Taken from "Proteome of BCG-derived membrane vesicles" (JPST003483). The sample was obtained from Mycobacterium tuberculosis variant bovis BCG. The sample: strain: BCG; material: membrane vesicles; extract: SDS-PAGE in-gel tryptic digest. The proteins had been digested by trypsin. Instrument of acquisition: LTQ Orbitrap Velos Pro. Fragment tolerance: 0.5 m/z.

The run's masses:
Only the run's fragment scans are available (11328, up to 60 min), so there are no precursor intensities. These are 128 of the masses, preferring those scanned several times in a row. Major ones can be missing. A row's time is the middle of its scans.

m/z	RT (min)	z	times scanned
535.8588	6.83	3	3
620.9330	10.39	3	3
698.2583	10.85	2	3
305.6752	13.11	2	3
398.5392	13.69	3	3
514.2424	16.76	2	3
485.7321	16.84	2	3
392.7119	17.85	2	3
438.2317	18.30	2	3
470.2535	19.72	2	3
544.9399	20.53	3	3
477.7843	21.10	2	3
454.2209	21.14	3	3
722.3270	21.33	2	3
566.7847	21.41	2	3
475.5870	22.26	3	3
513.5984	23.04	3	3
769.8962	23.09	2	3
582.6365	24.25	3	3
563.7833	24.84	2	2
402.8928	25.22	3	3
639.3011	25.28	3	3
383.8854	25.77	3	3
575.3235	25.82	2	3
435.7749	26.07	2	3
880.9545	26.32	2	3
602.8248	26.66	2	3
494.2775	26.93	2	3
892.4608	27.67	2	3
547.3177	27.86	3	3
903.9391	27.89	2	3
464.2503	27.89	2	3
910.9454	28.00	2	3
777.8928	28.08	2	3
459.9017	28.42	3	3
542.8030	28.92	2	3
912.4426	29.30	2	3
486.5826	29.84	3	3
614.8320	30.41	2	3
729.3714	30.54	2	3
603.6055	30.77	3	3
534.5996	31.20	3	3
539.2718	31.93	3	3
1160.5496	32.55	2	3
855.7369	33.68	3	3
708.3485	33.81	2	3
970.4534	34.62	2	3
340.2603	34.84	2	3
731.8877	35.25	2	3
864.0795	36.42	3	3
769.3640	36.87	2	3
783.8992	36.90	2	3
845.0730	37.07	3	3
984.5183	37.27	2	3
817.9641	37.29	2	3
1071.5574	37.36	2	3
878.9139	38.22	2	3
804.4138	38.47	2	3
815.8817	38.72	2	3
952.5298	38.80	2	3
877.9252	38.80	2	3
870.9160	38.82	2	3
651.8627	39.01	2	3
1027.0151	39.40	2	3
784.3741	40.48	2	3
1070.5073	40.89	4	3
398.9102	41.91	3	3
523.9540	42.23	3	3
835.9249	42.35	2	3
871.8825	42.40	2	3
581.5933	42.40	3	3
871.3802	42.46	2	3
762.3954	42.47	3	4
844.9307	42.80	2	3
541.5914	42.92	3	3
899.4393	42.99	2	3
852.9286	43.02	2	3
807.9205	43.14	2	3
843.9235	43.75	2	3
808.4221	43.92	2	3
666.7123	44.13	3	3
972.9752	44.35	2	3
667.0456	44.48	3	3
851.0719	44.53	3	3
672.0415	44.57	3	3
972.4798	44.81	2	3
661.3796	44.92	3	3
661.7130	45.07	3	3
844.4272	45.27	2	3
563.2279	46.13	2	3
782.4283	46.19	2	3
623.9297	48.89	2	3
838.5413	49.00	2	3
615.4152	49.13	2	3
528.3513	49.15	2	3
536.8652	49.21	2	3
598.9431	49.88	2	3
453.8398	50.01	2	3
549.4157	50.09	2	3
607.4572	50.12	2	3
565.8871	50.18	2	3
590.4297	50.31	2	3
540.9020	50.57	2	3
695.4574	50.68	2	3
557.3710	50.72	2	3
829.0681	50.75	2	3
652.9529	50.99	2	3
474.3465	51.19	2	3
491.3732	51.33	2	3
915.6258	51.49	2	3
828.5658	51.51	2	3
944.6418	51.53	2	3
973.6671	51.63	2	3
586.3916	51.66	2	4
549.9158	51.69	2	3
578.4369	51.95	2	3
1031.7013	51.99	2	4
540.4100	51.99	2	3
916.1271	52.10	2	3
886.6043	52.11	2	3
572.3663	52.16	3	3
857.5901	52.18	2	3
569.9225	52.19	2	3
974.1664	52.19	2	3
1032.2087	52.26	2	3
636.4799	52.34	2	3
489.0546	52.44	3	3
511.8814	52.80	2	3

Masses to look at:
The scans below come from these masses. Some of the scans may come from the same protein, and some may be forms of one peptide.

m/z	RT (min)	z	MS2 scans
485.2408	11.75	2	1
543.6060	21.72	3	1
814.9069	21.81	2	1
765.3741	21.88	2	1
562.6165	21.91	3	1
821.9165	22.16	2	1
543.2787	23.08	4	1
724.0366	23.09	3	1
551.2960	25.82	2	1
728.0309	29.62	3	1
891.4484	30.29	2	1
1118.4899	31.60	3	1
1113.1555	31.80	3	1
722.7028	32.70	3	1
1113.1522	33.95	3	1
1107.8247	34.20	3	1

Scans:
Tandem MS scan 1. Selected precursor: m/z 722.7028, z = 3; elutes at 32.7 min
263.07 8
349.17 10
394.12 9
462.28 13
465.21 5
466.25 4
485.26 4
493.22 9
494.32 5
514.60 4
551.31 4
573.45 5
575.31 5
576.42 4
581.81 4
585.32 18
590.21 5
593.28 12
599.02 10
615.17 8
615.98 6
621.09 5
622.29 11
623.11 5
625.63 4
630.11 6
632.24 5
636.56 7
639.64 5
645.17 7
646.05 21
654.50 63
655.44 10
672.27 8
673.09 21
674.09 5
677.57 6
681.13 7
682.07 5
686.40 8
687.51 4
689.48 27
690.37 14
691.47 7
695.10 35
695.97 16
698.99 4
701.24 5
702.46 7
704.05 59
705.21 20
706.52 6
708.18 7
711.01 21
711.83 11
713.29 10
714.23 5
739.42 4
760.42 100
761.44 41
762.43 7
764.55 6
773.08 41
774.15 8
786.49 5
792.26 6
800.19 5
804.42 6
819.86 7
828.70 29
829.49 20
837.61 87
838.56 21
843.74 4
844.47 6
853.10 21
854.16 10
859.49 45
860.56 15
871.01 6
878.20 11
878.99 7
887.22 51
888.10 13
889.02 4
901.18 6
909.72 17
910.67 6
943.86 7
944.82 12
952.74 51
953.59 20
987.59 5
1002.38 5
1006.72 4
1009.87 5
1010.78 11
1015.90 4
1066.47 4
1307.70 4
Proposed peptide: FDMVETVDKNQVANIISDK (0.90)
Peak identities:
y3 349.17
y4 462.28
y5 575.31
y6 689.48
y7 760.42
y8 859.49
y9 987.59
y10 2+ 551.31
y11 2+ 615.17
y12 2+ 673.09
y14 2+ 773.08
y15 2+ 837.61
y16 2+ 887.22
y17 2+ 952.74
b2 263.07
b3 394.12
b4 493.22
b5 622.29
b11 1307.70
b11 2+ 654.50
b12 2+ 704.05
b13 2+ 739.42
b15 2+ 853.10
b16 2+ 909.72
b18 2+ 1010.78
y16-H2O 2+ 878.20
b7-H2O 804.42
b12-H2O 2+ 695.10
b5 M+1 623.11
y6 M+1 690.37
y7 M+1 761.44
y8 M+1 860.56

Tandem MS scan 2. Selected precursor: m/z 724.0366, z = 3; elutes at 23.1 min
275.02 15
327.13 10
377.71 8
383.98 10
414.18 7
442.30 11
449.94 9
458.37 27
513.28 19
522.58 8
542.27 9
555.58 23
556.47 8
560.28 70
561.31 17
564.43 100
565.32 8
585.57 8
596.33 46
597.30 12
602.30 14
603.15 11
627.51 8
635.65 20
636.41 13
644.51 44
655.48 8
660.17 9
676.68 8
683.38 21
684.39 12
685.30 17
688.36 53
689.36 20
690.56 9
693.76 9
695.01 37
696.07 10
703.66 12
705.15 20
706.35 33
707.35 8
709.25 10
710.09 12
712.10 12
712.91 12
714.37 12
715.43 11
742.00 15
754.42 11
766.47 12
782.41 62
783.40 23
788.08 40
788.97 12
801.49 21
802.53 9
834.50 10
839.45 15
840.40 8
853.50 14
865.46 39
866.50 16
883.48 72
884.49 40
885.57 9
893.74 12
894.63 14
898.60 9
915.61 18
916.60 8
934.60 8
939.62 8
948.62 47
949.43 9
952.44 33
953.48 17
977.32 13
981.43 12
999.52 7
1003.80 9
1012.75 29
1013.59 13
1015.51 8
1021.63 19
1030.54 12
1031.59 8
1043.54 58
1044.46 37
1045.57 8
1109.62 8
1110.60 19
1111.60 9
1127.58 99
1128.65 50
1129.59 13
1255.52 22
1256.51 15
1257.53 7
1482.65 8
Proposed peptide: VGARPDSVTC[Carbamidomethyl]PDNLKGVEGAK (0.99)
Peak identities:
y6 560.28
y7 688.36
y8 801.49
y9 915.61
y9 2+ 458.37
y10 1030.54
y11 1127.58
y11 2+ 564.43
y12 2+ 644.51
y13 2+ 695.01
y15 2+ 788.08
b6 596.33
b7 683.38
b8 782.41
b9 883.48
b9 2+ 442.30
b10 1043.54
b10 2+ 522.58
b12 1255.52
b13 2+ 685.30
b14 1482.65
b14 2+ 742.00
b16 2+ 834.50
b18 2+ 948.62
b19 2+ 977.32
b20 2+ 1012.75
y6-H2O 542.27
y11-NH3 1110.60
b9-H2O 865.46
b10-H2O 2+ 513.28
b18-H2O 2+ 939.62
a7 655.48
a8 754.42
y6 M+1 561.31
b6 M+1 597.30
b7 M+1 684.39
y7 M+1 689.36
b8 M+1 783.40
y8 M+1 802.53
b9-H2O M+1 866.50
b9 M+1 884.49
y9 M+1 916.60
y10 M+1 1031.59
b10 M+1 1044.46
y11-NH3 M+1 1111.60
y11 M+1 1128.65
b12 M+1 1256.51

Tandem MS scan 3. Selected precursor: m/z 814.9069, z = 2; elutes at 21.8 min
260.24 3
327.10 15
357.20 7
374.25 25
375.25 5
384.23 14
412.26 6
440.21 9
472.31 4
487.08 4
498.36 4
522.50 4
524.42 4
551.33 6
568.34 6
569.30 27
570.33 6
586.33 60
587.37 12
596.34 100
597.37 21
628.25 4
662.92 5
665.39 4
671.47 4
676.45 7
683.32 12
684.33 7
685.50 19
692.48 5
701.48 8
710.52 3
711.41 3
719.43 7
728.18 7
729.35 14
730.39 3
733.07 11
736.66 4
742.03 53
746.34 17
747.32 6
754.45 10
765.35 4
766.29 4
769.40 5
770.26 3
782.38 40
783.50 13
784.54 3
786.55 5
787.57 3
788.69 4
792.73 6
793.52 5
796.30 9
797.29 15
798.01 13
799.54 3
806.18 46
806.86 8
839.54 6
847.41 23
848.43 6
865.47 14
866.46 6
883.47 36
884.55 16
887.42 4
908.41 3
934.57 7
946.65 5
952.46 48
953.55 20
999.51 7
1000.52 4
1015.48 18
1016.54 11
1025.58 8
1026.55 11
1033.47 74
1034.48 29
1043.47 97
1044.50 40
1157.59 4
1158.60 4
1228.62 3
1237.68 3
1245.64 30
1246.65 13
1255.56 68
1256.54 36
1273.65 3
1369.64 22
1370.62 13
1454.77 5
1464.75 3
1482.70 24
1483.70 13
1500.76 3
Compared with scan 2, this peptide measures about 541.29 Da lighter. Recurring here: scan 2's b7, b8, b9, b10, b12, b13 2+, b14 and b14 2+. Moved by the same mass: that scan's y8 to 260.24 (y2 here), y9 to 374.25 (y3 here), y11 to 586.33 (y5 here).
Proposed peptide: VGARPDSVTC[Carbamidomethyl]PDNLK (0.99)
Peak identities:
y2 260.24
y3 374.25
y5 586.33
y6 746.34
y7 847.41
y9 1033.47
y11 1245.64
y12 2+ 701.48
b4 384.23
b6 596.34
b7 683.32
b8 782.38
b9 883.47
b10 1043.47
b12 1255.56
b13 1369.64
b13 2+ 685.50
b14 1482.70
b14 2+ 742.03
y3-NH3 357.20
y4-NH3 472.31
y5-NH3 569.30
y6-NH3 729.35
y11-NH3 1228.62
b7-H2O 665.39
b9-H2O 865.47
b10-H2O 1025.58
b10-NH3 1026.55
b12-H2O 1237.68
b14-H2O 1464.75
a8 754.45
y9-H2O or a10 1015.48
precursor-H2O 2+ 806.18
precursor-NH3 2+ 806.86
y3 M+1 375.25
y5-NH3 M+1 570.33
y5 M+1 587.37
b6 M+1 597.37
b7 M+1 684.33
y6-NH3 M+1 730.39
y6 M+1 747.32
b8 M+1 783.50
y7 M+1 848.43
b9 M+1 884.55
y9 M+1 1034.48
b10 M+1 1044.50
y11 M+1 1246.65
b12 M+1 1256.54
b13 M+1 1370.62
b14 M+1 1483.70

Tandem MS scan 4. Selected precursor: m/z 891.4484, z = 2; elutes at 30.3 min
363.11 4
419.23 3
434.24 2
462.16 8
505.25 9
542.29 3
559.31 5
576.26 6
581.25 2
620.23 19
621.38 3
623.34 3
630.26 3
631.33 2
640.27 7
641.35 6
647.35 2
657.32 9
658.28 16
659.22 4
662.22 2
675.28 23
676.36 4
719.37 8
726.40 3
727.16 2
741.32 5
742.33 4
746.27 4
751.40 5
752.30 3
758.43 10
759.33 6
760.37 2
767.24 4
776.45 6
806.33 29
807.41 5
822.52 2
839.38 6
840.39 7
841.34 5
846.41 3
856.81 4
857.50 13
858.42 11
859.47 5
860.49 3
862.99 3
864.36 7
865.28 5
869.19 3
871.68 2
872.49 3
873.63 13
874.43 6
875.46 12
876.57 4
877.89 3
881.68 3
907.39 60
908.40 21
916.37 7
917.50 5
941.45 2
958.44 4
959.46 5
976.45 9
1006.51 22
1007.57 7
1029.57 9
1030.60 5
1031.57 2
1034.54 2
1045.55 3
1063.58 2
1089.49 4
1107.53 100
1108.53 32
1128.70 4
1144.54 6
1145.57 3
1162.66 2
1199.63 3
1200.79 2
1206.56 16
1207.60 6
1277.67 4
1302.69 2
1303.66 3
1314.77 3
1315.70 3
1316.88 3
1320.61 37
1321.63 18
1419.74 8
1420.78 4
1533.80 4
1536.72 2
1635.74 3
Proposed peptide: TFNVNVTVTSVDGSDVK (0.99)
Peak identities:
y5 505.25
y6 620.23
y7 719.37
y8 806.33
y9 907.39
y10 1006.51
y11 1107.53
y12 1206.56
y13 1320.61
y14 1419.74
y15 1533.80
b3 363.11
b4 462.16
b5 576.26
b6 675.28
b7 776.45
b8 875.46
b9 976.45
b10 1063.58
b11 1162.66
b12 1277.67
b15 1536.72
b16 1635.74
y11-H2O 1089.49
y13-H2O 1302.69
y13-NH3 1303.66
b5-NH3 559.31
b6-H2O 657.32
b6-NH3 658.28
b8-H2O 857.50
b9-H2O 958.44
b9-NH3 959.46
b10-H2O 1045.55
b11-H2O 1144.54
a4 434.24
a6 647.35
b7-H2O or y15-H2O 2+ 758.43
y6 M+1 621.38
b6-NH3 M+1 659.22
b6 M+1 676.36
y8 M+1 807.41
b8 M+1 876.57
y9 M+1 908.40
y10 M+1 1007.57
y11 M+1 1108.53
y12 M+1 1207.60
y13 M+1 1321.63
y14 M+1 1420.78

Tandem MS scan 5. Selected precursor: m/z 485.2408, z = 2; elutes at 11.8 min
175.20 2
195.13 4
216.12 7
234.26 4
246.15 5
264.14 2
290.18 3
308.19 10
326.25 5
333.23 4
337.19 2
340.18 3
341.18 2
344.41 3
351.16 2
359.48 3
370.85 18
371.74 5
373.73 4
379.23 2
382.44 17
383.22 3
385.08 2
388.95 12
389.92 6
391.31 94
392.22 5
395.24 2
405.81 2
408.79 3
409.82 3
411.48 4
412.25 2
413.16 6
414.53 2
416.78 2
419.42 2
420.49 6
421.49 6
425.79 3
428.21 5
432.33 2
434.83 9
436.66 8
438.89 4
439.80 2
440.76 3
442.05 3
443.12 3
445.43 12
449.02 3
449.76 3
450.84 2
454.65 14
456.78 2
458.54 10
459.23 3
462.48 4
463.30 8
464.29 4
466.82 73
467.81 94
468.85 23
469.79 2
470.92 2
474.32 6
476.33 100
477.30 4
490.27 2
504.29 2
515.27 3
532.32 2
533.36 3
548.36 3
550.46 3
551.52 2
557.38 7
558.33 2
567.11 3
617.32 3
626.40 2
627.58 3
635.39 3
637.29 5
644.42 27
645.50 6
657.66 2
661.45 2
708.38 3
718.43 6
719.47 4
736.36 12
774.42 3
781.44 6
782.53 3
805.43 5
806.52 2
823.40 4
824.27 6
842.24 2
Proposed peptide: TSHSHSVSK (0.99)
Peak identities:
y2 234.26
y3 333.23
y5 557.38
y6 644.42
y7 781.44
y7 2+ 391.31
y8 2+ 434.83
b3 326.25
b4 413.16
b6 637.29
b7 736.36
b8 823.40
y6-H2O 626.40
y7-H2O 2+ 382.44
b3-H2O 308.19
b4-H2O 395.24
b5-H2O 532.32
b7-H2O 718.43
b8-H2O 805.43
precursor-H2O 2+ 476.33
y5 M+1 558.33
y6 M+1 645.50
b7-H2O M+1 719.47
y7 M+1 782.53
b8-H2O M+1 806.52

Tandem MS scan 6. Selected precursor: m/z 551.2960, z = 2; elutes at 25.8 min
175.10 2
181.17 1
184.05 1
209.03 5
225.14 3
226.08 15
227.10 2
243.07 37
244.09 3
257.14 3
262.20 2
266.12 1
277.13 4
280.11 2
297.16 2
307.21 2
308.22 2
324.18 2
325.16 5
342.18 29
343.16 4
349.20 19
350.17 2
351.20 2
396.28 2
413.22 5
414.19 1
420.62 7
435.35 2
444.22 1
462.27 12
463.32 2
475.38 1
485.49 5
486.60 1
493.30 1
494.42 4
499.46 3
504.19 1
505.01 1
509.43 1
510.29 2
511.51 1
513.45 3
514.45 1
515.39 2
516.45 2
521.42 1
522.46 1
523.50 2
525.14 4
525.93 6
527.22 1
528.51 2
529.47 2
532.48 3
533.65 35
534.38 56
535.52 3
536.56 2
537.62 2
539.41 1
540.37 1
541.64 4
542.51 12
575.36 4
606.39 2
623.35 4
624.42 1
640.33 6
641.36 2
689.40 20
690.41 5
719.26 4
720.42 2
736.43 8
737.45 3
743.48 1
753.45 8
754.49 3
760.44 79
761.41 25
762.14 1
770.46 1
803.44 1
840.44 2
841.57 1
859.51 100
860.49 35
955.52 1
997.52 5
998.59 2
Relative to scan 1, this peptide measures about 1064.51 Da lighter. Recurring here: that scan's y3, y4, y5, y6, y7 and y8. Moved by the same mass: scan 1's b11 to 243.07 (b2 here).
Proposed peptide: NQVANIISDK (0.99)
Peak identities:
y3 349.20
y4 462.27
y5 575.36
y6 689.40
y7 760.44
y8 859.51
y9 2+ 494.42
b2 243.07
b3 342.18
b4 413.22
b6 640.33
b7 753.45
b8 840.44
b2-H2O 225.14
b2-NH3 226.08
b3-NH3 325.16
b6-NH3 623.35
b7-NH3 736.43
precursor-H2O 2+ 542.51
y3 M+1 350.17
b4 M+1 414.19
y4 M+1 463.32
b6-NH3 M+1 624.42
b6 M+1 641.36
y6 M+1 690.41
b7-NH3 M+1 737.45
b7 M+1 754.49
y7 M+1 761.41
y8 M+1 860.49

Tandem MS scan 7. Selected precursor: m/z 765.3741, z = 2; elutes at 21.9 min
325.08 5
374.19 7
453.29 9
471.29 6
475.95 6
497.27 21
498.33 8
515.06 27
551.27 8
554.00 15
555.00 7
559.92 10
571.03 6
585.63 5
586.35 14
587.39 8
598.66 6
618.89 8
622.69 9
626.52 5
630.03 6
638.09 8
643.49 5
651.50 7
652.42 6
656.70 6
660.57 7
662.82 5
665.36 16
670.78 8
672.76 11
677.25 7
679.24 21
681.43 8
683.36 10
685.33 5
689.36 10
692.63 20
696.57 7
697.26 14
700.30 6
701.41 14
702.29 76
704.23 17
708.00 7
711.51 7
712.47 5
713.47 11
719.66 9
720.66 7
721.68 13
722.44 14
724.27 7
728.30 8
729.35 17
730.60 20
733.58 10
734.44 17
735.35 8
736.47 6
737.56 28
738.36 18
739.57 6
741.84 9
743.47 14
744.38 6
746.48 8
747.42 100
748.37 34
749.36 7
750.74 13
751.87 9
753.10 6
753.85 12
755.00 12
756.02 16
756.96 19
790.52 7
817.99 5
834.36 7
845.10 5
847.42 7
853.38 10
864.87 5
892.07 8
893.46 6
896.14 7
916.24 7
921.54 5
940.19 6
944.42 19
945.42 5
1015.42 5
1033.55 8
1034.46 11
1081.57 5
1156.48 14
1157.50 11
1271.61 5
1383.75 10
Relative to scan 3, the neutral mass is about 99.07 Da lighter. Shared peaks include that scan's y3, y5, y6, y7, y9 and y12 2+. Shifted by that mass: scan 3's b6 to 497.27 (b5 here), b8 to 683.36 (b7 here), b10 to 944.42 (b9 here), b12 to 1156.48 (b11 here).
Proposed peptide: GARPDSVTC[Carbamidomethyl]PDNLK (0.99)
Peak identities:
y3 374.19
y5 586.35
y6 746.48
y7 847.42
y9 1033.55
y12 2+ 701.41
b5 497.27
b7 683.36
b9 944.42
b11 1156.48
y4-H2O 471.29
y6-NH3 729.35
y9-H2O 1015.42
b7-H2O 665.36
b13 or y12-H2O 1383.75
b5 M+1 498.33
b9 M+1 945.42
b11 M+1 1157.50

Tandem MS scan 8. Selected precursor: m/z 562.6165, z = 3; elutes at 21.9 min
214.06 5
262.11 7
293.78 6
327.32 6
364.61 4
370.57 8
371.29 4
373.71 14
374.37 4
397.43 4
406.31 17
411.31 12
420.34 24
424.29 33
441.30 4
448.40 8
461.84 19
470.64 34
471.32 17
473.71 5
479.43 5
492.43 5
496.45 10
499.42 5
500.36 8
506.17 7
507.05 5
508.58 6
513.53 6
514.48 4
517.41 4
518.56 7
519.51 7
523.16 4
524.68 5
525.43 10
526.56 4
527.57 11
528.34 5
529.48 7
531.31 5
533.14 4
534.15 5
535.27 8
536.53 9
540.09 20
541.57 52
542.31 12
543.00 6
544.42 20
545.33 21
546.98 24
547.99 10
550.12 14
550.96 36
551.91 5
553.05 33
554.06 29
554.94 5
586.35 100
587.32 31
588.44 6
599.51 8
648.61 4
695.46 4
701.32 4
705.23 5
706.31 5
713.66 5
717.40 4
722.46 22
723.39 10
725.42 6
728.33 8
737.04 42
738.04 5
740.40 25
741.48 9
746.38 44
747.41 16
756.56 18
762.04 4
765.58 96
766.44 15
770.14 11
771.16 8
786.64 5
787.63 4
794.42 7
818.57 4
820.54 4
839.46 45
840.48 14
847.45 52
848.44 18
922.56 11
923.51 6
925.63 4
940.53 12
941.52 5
Relative to scan 3, this peptide measures about 57.03 Da heavier. The peaks in common include that scan's y3, y5, y6, y7 and y12 2+. Moved by the same mass: scan 3's b4 to 441.30, b7 to 740.40, b8 to 839.46, b9 to 940.53.
Proposed peptide: [Carbamidomethyl]-VGARPDSVTC[Carbamidomethyl]PDNLK (0.80)
Peak identities:
y3 374.37
y5 586.35
y6 746.38
y6 2+ 373.71
y7 847.45
y7 2+ 424.29
y9 2+ 517.41
y12 2+ 701.32
y13 2+ 737.04
y14 2+ 765.58
b2 214.06
b4 441.30
b7 740.40
b8 839.46
b8 2+ 420.34
b9 940.53
b9 2+ 470.64
b10 2+ 550.96
b11 2+ 599.51
y14-H2O 2+ 756.56
b8-H2O 2+ 411.31
y5 M+1 587.32
b7 M+1 741.48
y6 M+1 747.41
b8 M+1 840.48
y7 M+1 848.44
b9 M+1 941.52

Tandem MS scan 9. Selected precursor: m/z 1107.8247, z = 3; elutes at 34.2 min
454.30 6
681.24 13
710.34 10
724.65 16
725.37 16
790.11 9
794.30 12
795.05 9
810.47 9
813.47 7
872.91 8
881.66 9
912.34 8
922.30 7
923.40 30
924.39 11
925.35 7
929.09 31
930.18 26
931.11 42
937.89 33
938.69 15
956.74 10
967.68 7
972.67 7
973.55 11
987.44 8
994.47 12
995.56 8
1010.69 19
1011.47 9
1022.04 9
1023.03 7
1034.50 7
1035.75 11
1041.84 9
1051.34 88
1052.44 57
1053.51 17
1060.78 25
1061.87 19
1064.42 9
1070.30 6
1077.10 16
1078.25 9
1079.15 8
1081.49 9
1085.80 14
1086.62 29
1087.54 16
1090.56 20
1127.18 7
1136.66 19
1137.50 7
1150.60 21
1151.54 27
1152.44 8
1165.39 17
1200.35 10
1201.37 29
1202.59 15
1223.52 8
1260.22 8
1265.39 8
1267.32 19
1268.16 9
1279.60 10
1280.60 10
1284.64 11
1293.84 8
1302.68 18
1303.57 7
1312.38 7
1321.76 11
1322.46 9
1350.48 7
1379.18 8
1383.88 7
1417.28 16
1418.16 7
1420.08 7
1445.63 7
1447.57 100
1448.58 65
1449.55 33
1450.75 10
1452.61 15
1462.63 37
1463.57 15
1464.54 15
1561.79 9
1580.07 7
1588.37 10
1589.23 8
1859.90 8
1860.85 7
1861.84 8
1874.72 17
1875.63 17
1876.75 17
Proposed peptide: MTDAAGNKPESVTC[Carbamidomethyl]PSDLPAEVGAELNC[Carbamidomethyl]EMK (0.99)
Peak identities:
y5 681.24
y6 794.30
y7 923.40
y8 994.47
y9 1051.34
y10 1150.60
y11 1279.60
y12 1350.48
y13 1447.57
y17 1859.90
y18 2+ 1010.69
y23 2+ 1267.32
y27 2+ 1452.61
y30 3+ 1064.42
b12 1201.37
b13 1302.68
b14 1462.63
b18 1874.72
b18 2+ 937.89
b20 2+ 1022.04
b21 2+ 1086.62
b24 2+ 1200.35
b30 2+ 1588.37
y9-NH3 1034.50
y25-H2O 2+ 1379.18
b13-H2O 1284.64
b14-NH3 1445.63
b18-H2O 2+ 929.09
b22-H2O 2+ 1127.18
a10 987.44
y7 M+1 924.39
y8 M+1 995.56
y9 M+1 1052.44
y11 M+1 1280.60
b13 M+1 1303.57
y13 M+1 1448.58
b14 M+1 1463.57
y17 M+1 1860.85
b18 M+1 1875.63

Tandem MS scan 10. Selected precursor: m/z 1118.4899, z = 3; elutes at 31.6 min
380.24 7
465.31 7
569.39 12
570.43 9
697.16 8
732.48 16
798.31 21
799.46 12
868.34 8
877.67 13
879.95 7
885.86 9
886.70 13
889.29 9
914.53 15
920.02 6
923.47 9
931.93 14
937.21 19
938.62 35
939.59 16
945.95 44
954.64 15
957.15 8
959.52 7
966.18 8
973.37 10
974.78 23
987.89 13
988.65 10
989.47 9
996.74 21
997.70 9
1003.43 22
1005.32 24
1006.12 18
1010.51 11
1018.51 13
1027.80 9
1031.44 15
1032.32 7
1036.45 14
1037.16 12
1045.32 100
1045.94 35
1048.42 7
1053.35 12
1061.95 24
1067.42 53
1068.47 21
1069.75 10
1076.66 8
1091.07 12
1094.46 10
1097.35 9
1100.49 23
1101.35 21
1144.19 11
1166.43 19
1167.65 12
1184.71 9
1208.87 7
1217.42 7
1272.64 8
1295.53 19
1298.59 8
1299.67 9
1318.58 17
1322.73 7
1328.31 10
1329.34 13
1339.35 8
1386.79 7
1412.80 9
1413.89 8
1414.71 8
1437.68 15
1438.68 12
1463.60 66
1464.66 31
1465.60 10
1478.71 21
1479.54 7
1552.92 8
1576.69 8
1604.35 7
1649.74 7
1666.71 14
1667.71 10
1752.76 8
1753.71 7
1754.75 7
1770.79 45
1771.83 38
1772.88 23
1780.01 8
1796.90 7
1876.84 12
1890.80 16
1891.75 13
Proposed peptide: M[Oxidation]TDAAGNKPESVTC[Carbamidomethyl]PSDLPAEVGAELNC[Carbamidomethyl]EM[Oxidation]K (0.99)
Peak identities:
y5 697.16
y8 1010.51
y9 1067.42
y10 1166.43
y11 1295.53
y13 1463.60
y13 2+ 732.48
y14 1576.69
y17 2+ 938.62
y18 2+ 1018.51
y24 2+ 1339.35
y30 3+ 1069.75
b10 1031.44
b12 1217.42
b13 1318.58
b14 1478.71
b17 2+ 889.29
b18 1890.80
b18 2+ 945.95
b21 2+ 1094.46
b22 2+ 1144.19
b25 2+ 1272.64
b26 2+ 1329.34
b30 2+ 1604.35
b11-H2O 1100.49
a10 1003.43
b10 M+1 1032.32
y9 M+1 1068.47
y13 M+1 1464.66
b14 M+1 1479.54
b18 M+1 1891.75

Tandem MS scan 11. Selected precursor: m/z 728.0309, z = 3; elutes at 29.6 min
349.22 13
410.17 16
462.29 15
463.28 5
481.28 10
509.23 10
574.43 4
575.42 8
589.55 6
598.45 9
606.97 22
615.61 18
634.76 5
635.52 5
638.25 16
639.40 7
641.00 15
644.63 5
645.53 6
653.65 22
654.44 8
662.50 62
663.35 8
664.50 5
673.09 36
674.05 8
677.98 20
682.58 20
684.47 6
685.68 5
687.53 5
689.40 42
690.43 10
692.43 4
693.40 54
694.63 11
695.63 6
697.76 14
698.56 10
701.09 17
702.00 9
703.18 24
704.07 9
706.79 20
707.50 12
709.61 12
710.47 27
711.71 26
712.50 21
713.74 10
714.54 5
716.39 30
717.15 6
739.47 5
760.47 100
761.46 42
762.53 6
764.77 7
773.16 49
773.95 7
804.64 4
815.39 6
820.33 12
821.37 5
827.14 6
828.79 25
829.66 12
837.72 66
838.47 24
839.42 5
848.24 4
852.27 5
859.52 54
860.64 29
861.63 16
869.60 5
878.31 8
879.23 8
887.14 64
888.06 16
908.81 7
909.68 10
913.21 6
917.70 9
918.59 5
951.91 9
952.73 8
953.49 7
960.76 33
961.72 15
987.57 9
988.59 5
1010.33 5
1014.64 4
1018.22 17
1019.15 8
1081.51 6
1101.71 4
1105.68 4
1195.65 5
Compared with scan 1, the neutral mass is about 15.98 Da heavier. Shared peaks include scan 1's y7, y8, y9, y11 2+, y12 2+, y14 2+, y15 2+ and y16 2+. Shifted by that mass, divided by the ion's charge: that scan's b3 to 410.17, b4 to 509.23, b5 to 638.25, b11 2+ to 662.50, b16 2+ to 917.70.
Proposed peptide: FDM[Oxidation]VETVDKNQVANIISDK (0.99)
Peak identities:
y3 349.22
y4 462.29
y5 575.42
y6 689.40
y7 760.47
y8 859.52
y9 987.57
y10 1101.71
y11 2+ 615.61
y12 2+ 673.09
y14 2+ 773.16
y15 2+ 837.72
y16 2+ 887.14
y17 2+ 960.76
y18 2+ 1018.22
b3 410.17
b4 509.23
b5 638.25
b6 739.47
b9 1081.51
b10 1195.65
b10 2+ 598.45
b11 2+ 662.50
b14 2+ 804.64
b16 2+ 917.70
b7-H2O 820.33
y4 M+1 463.28
b5 M+1 639.40
y6 M+1 690.43
y7 M+1 761.46
b7-H2O M+1 821.37
y8 M+1 860.64
y9 M+1 988.59

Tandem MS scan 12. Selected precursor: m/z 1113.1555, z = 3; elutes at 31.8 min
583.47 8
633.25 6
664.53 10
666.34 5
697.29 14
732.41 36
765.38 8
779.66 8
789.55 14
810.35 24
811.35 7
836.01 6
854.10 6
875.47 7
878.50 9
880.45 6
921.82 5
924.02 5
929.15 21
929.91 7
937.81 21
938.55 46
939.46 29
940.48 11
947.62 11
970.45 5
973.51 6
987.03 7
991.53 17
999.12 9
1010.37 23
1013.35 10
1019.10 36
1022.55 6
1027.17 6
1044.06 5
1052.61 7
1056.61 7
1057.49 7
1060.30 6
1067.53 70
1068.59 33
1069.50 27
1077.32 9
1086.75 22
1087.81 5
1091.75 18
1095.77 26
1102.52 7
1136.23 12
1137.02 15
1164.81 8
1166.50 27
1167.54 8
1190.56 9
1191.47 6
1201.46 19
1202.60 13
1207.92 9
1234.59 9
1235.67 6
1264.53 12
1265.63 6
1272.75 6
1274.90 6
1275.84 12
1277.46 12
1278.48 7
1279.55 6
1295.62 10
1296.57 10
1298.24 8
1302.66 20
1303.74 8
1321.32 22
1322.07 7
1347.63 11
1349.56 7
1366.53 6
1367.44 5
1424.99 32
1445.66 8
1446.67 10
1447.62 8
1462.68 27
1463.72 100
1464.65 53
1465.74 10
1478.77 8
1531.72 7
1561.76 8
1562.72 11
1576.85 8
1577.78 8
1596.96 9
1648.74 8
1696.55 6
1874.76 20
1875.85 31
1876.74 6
Compared with scan 10, this peptide measures about 16.00 Da lighter. The peaks in common include that scan's y5, y8, y9, y10, y11, y13, y14 and y17 2+. Moved by the same mass, divided by the ion's charge: scan 10's b12 to 1201.46, b13 to 1302.66, b14 to 1462.68, b18 to 1874.76, b18 2+ to 937.81.
Proposed peptide: MTDAAGNKPESVTC[Carbamidomethyl]PSDLPAEVGAELNC[Carbamidomethyl]EM[Oxidation]K (0.99)
Peak identities:
y5 697.29
y6 810.35
y8 1010.37
y9 1067.53
y10 1166.50
y11 1295.62
y12 1366.53
y13 1463.72
y14 1576.85
y17 1875.85
y17 2+ 938.55
y26 2+ 1424.99
b11 1102.52
b12 1201.46
b13 1302.66
b14 1462.68
b18 1874.76
b18 2+ 937.81
b21 2+ 1086.75
b22 2+ 1136.23
b23 2+ 1164.81
b25 2+ 1264.53
b26 2+ 1321.32
y11-H2O 1277.46
y12-NH3 1349.56
y13-NH3 1446.67
b18-H2O 2+ 929.15
y6 M+1 811.35
y9 M+1 1068.59
y10 M+1 1167.54
b12 M+1 1202.60
y11 M+1 1296.57
b13 M+1 1303.74
y12 M+1 1367.44
y13-NH3 M+1 1447.62
y13 M+1 1464.65
y14 M+1 1577.78
y17 M+1 1876.74

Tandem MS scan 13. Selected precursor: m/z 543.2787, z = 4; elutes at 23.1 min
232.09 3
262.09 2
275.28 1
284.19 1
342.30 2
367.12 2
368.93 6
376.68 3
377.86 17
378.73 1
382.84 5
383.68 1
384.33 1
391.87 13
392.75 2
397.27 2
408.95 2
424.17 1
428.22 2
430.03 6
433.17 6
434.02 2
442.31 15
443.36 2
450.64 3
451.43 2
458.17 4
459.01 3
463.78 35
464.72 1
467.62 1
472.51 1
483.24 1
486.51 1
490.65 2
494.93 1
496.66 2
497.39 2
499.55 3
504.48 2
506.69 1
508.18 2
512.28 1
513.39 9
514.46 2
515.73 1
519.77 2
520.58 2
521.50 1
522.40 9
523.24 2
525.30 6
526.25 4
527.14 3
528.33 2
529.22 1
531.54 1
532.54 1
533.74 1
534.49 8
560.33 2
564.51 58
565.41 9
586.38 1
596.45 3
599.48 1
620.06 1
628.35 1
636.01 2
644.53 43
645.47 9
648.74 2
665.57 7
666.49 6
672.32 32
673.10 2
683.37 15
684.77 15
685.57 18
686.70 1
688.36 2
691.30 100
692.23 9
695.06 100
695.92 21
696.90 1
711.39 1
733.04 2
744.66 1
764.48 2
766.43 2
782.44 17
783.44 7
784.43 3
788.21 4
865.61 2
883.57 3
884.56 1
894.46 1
The same neutral mass as scan 2, in a different charge state and at about the same time. The peaks in common include scan 2's b9, b9 2+, b10 2+, b13 2+, y6, y11 2+, y12 2+ and y13 2+.
Proposed peptide: VGARPDSVTC[Carbamidomethyl]PDNLKGVEGAK (0.99)
Peak identities:
y6 560.33
y11 2+ 564.51
y12 2+ 644.53
y13 2+ 695.06
y13 3+ 463.78
y19 3+ 672.32
y20 3+ 691.30
b7 683.37
b8 782.44
b8 2+ 391.87
b9 883.57
b9 2+ 442.31
b10 2+ 522.40
b13 2+ 685.57
b10-H2O 2+ 513.39
b9 M+1 884.56

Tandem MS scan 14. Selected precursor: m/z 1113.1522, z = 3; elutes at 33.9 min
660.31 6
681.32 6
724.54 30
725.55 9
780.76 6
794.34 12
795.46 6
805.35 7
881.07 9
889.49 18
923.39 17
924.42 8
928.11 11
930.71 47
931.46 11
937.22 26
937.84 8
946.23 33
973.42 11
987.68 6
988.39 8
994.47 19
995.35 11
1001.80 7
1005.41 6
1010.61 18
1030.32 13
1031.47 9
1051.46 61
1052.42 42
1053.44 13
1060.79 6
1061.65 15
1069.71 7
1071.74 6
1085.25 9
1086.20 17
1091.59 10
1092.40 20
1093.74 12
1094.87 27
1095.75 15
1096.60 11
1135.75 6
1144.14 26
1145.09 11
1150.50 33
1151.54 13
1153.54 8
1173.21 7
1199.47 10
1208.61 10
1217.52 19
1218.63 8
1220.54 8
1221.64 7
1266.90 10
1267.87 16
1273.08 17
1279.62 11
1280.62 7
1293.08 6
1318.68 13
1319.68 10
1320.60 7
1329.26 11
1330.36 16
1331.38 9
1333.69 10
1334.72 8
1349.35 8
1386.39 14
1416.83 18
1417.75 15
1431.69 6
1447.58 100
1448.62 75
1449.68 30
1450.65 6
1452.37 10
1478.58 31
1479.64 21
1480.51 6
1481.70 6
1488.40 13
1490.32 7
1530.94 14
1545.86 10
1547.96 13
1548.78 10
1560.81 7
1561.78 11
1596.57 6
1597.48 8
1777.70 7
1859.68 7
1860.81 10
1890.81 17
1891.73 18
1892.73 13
Compared with scan 10, the neutral mass is about 16.01 Da lighter. The peaks in common include scan 10's b12, b13, b14, b17 2+, b18, b18 2+, b22 2+ and b26 2+. Moved by the same mass: that scan's y5 to 681.32, y9 to 1051.46, y10 to 1150.50, y11 to 1279.62, y13 to 1447.58.
Proposed peptide: M[Oxidation]TDAAGNKPESVTC[Carbamidomethyl]PSDLPAEVGAELNC[Carbamidomethyl]EMK (0.90)
Peak identities:
y5 681.32
y6 794.34
y7 923.39
y9 1051.46
y10 1150.50
y11 1279.62
y13 1447.58
y13 2+ 724.54
y14 1560.81
y14 2+ 780.76
y17 2+ 930.71
y18 2+ 1010.61
y26 2+ 1416.83
y27 2+ 1452.37
b8 805.35
b12 1217.52
b13 1318.68
b14 1478.58
b17 1777.70
b17 2+ 889.49
b18 1890.81
b18 2+ 946.23
b22 2+ 1144.14
b26 2+ 1329.26
b27 2+ 1386.39
b29 2+ 1530.94
y8 or b19 2+ 994.47
y6 M+1 795.46
y7 M+1 924.42
y9 M+1 1052.42
y10 M+1 1151.54
y11 M+1 1280.62
b13 M+1 1319.68
y13 M+1 1448.62
b14 M+1 1479.64
b18 M+1 1891.73

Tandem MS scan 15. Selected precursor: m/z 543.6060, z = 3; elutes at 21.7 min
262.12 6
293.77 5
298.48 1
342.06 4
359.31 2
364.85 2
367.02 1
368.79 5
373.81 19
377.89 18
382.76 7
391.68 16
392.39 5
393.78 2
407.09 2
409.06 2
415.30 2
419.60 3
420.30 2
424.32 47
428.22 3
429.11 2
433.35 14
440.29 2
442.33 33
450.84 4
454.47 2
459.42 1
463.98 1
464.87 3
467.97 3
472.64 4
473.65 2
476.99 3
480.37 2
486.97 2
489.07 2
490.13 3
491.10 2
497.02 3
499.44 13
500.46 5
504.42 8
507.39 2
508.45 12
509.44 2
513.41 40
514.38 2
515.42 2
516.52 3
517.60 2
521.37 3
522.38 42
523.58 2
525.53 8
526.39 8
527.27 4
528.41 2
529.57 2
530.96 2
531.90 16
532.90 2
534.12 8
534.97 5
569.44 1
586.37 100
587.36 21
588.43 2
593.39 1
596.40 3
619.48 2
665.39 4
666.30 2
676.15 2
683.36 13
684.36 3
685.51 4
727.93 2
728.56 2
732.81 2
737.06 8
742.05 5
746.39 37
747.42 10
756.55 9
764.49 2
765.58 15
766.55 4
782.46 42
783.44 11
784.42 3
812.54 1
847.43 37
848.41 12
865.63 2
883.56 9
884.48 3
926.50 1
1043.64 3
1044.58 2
The same neutral mass as scan 3, at another charge and at about the same time. Shared peaks include scan 3's b8, b9, b10, b13 2+, b14 2+, y5, y6 and y7.
Proposed peptide: VGARPDSVTC[Carbamidomethyl]PDNLK (0.99)
Peak identities:
y5 586.37
y6 746.39
y6 2+ 373.81
y7 847.43
y7 2+ 424.32
y13 2+ 737.06
y14 2+ 765.58
b6 596.40
b7 683.36
b8 782.46
b8 2+ 391.68
b9 883.56
b9 2+ 442.33
b10 1043.64
b10 2+ 522.38
b13 2+ 685.51
b14 2+ 742.05
y9-H2O 2+ 508.45
y14-H2O 2+ 756.55
b7-H2O 665.39
b9-H2O 2+ 433.35
b10-H2O 2+ 513.41
y5 M+1 587.36
b7-H2O M+1 666.30
b7 M+1 684.36
y6 M+1 747.42
b8 M+1 783.44
y7 M+1 848.41
b9 M+1 884.48
b10 M+1 1044.58

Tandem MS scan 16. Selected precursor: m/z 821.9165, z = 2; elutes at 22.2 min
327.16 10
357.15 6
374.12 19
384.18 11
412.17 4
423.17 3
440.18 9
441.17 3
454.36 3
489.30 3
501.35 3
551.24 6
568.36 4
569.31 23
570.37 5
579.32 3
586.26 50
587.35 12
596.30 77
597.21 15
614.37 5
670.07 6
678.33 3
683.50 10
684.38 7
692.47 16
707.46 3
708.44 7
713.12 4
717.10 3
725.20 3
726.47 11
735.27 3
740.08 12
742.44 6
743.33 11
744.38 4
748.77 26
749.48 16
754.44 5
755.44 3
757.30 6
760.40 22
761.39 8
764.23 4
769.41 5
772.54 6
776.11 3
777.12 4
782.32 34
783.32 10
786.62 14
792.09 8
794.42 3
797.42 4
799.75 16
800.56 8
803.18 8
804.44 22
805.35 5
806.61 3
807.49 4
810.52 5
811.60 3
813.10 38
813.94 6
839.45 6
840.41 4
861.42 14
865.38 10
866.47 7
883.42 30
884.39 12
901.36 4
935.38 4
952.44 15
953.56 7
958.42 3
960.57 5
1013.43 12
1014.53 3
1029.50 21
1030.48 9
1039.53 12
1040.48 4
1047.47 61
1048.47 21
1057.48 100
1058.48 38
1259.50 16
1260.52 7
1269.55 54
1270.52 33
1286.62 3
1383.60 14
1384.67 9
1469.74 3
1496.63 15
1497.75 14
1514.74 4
Against scan 3, the neutral mass is about 14.02 Da heavier. The peaks in common include scan 3's b4, b6, b8, b9, y3 and y5. Moved by the same mass, divided by the ion's charge: scan 3's b10 to 1057.48, b12 to 1269.55, b13 to 1383.60, b13 2+ to 692.47, b14 to 1496.63.
Proposed peptide: VGARPDSVTC[Propionamide]PDNLK (0.90)
Peak identities:
y3 374.12
y4 489.30
y5 586.26
y6 760.40
y7 861.42
y8 960.57
y9 1047.47
y11 1259.50
y12 2+ 708.44
y14 2+ 772.54
b4 384.18
b6 596.30
b8 782.32
b9 883.42
b10 1057.48
b12 1269.55
b13 1383.60
b13 2+ 692.47
b14 1496.63
y3-NH3 357.15
y6-NH3 743.33
y13-NH3 1469.74
b6-NH3 579.32
b9-H2O 865.38
b10-H2O 1039.53
y9-H2O or a10 1029.50
precursor-H2O 2+ 813.10
y5 M+1 587.35
b6 M+1 597.21
y6-NH3 M+1 744.38
y6 M+1 761.39
b8 M+1 783.32
b9 M+1 884.39
y9 M+1 1048.47
b10 M+1 1058.48
y11 M+1 1260.52
b12 M+1 1270.52
b13 M+1 1384.67
b14 M+1 1497.75

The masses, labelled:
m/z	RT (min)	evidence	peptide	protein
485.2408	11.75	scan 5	TSHSHSVSK	DUF4333 domain-containing protein (A0A045JAX1)
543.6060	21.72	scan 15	VGARPDSVTC[Carbamidomethyl]PDNLK	DUF4333 domain-containing protein (A0A045JAX1)
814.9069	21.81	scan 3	VGARPDSVTC[Carbamidomethyl]PDNLK	DUF4333 domain-containing protein (A0A045JAX1)
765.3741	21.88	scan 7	GARPDSVTC[Carbamidomethyl]PDNLK	DUF4333 domain-containing protein (A0A045JAX1)
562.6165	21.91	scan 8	[Carbamidomethyl]-VGARPDSVTC[Carbamidomethyl]PDNLK (uncertain)	DUF4333 domain-containing protein (A0A045JAX1), if the peptide is right
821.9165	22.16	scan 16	VGARPDSVTC[Propionamide]PDNLK	DUF4333 domain-containing protein (A0A045JAX1)
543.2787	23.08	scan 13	VGARPDSVTC[Carbamidomethyl]PDNLKGVEGAK	DUF4333 domain-containing protein (A0A045JAX1)
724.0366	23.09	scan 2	VGARPDSVTC[Carbamidomethyl]PDNLKGVEGAK	DUF4333 domain-containing protein (A0A045JAX1)
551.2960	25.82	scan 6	NQVANIISDK	DUF4333 domain-containing protein (A0A045JAX1)
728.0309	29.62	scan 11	FDM[Oxidation]VETVDKNQVANIISDK	DUF4333 domain-containing protein (A0A045JAX1)
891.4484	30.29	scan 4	TFNVNVTVTSVDGSDVK	DUF4333 domain-containing protein (A0A045JAX1)
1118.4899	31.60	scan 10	M[Oxidation]TDAAGNKPESVTC[Carbamidomethyl]PSDLPAEVGAELNC[Carbamidomethyl]EM[Oxidation]K	DUF4333 domain-containing protein (A0A045JAX1)
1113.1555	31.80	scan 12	MTDAAGNKPESVTC[Carbamidomethyl]PSDLPAEVGAELNC[Carbamidomethyl]EM[Oxidation]K	DUF4333 domain-containing protein (A0A045JAX1)
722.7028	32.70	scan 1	FDMVETVDKNQVANIISDK	DUF4333 domain-containing protein (A0A045JAX1)
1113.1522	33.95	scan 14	M[Oxidation]TDAAGNKPESVTC[Carbamidomethyl]PSDLPAEVGAELNC[Carbamidomethyl]EMK	DUF4333 domain-containing protein (A0A045JAX1)
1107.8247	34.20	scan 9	MTDAAGNKPESVTC[Carbamidomethyl]PSDLPAEVGAELNC[Carbamidomethyl]EMK	DUF4333 domain-containing protein (A0A045JAX1)

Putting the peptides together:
- Scans 1, 2, 3, 4, 5, 6, 7, 9, 10, 11, 12, 13, 14, 15 and 16: 8 peptides of DUF4333 domain-containing protein (A4S10_03164, A0A045JAX1). These scans cover residues 31-39, 50-80, 85-120 and 125-145 of its 182 residues. Scan 8 may belong here too.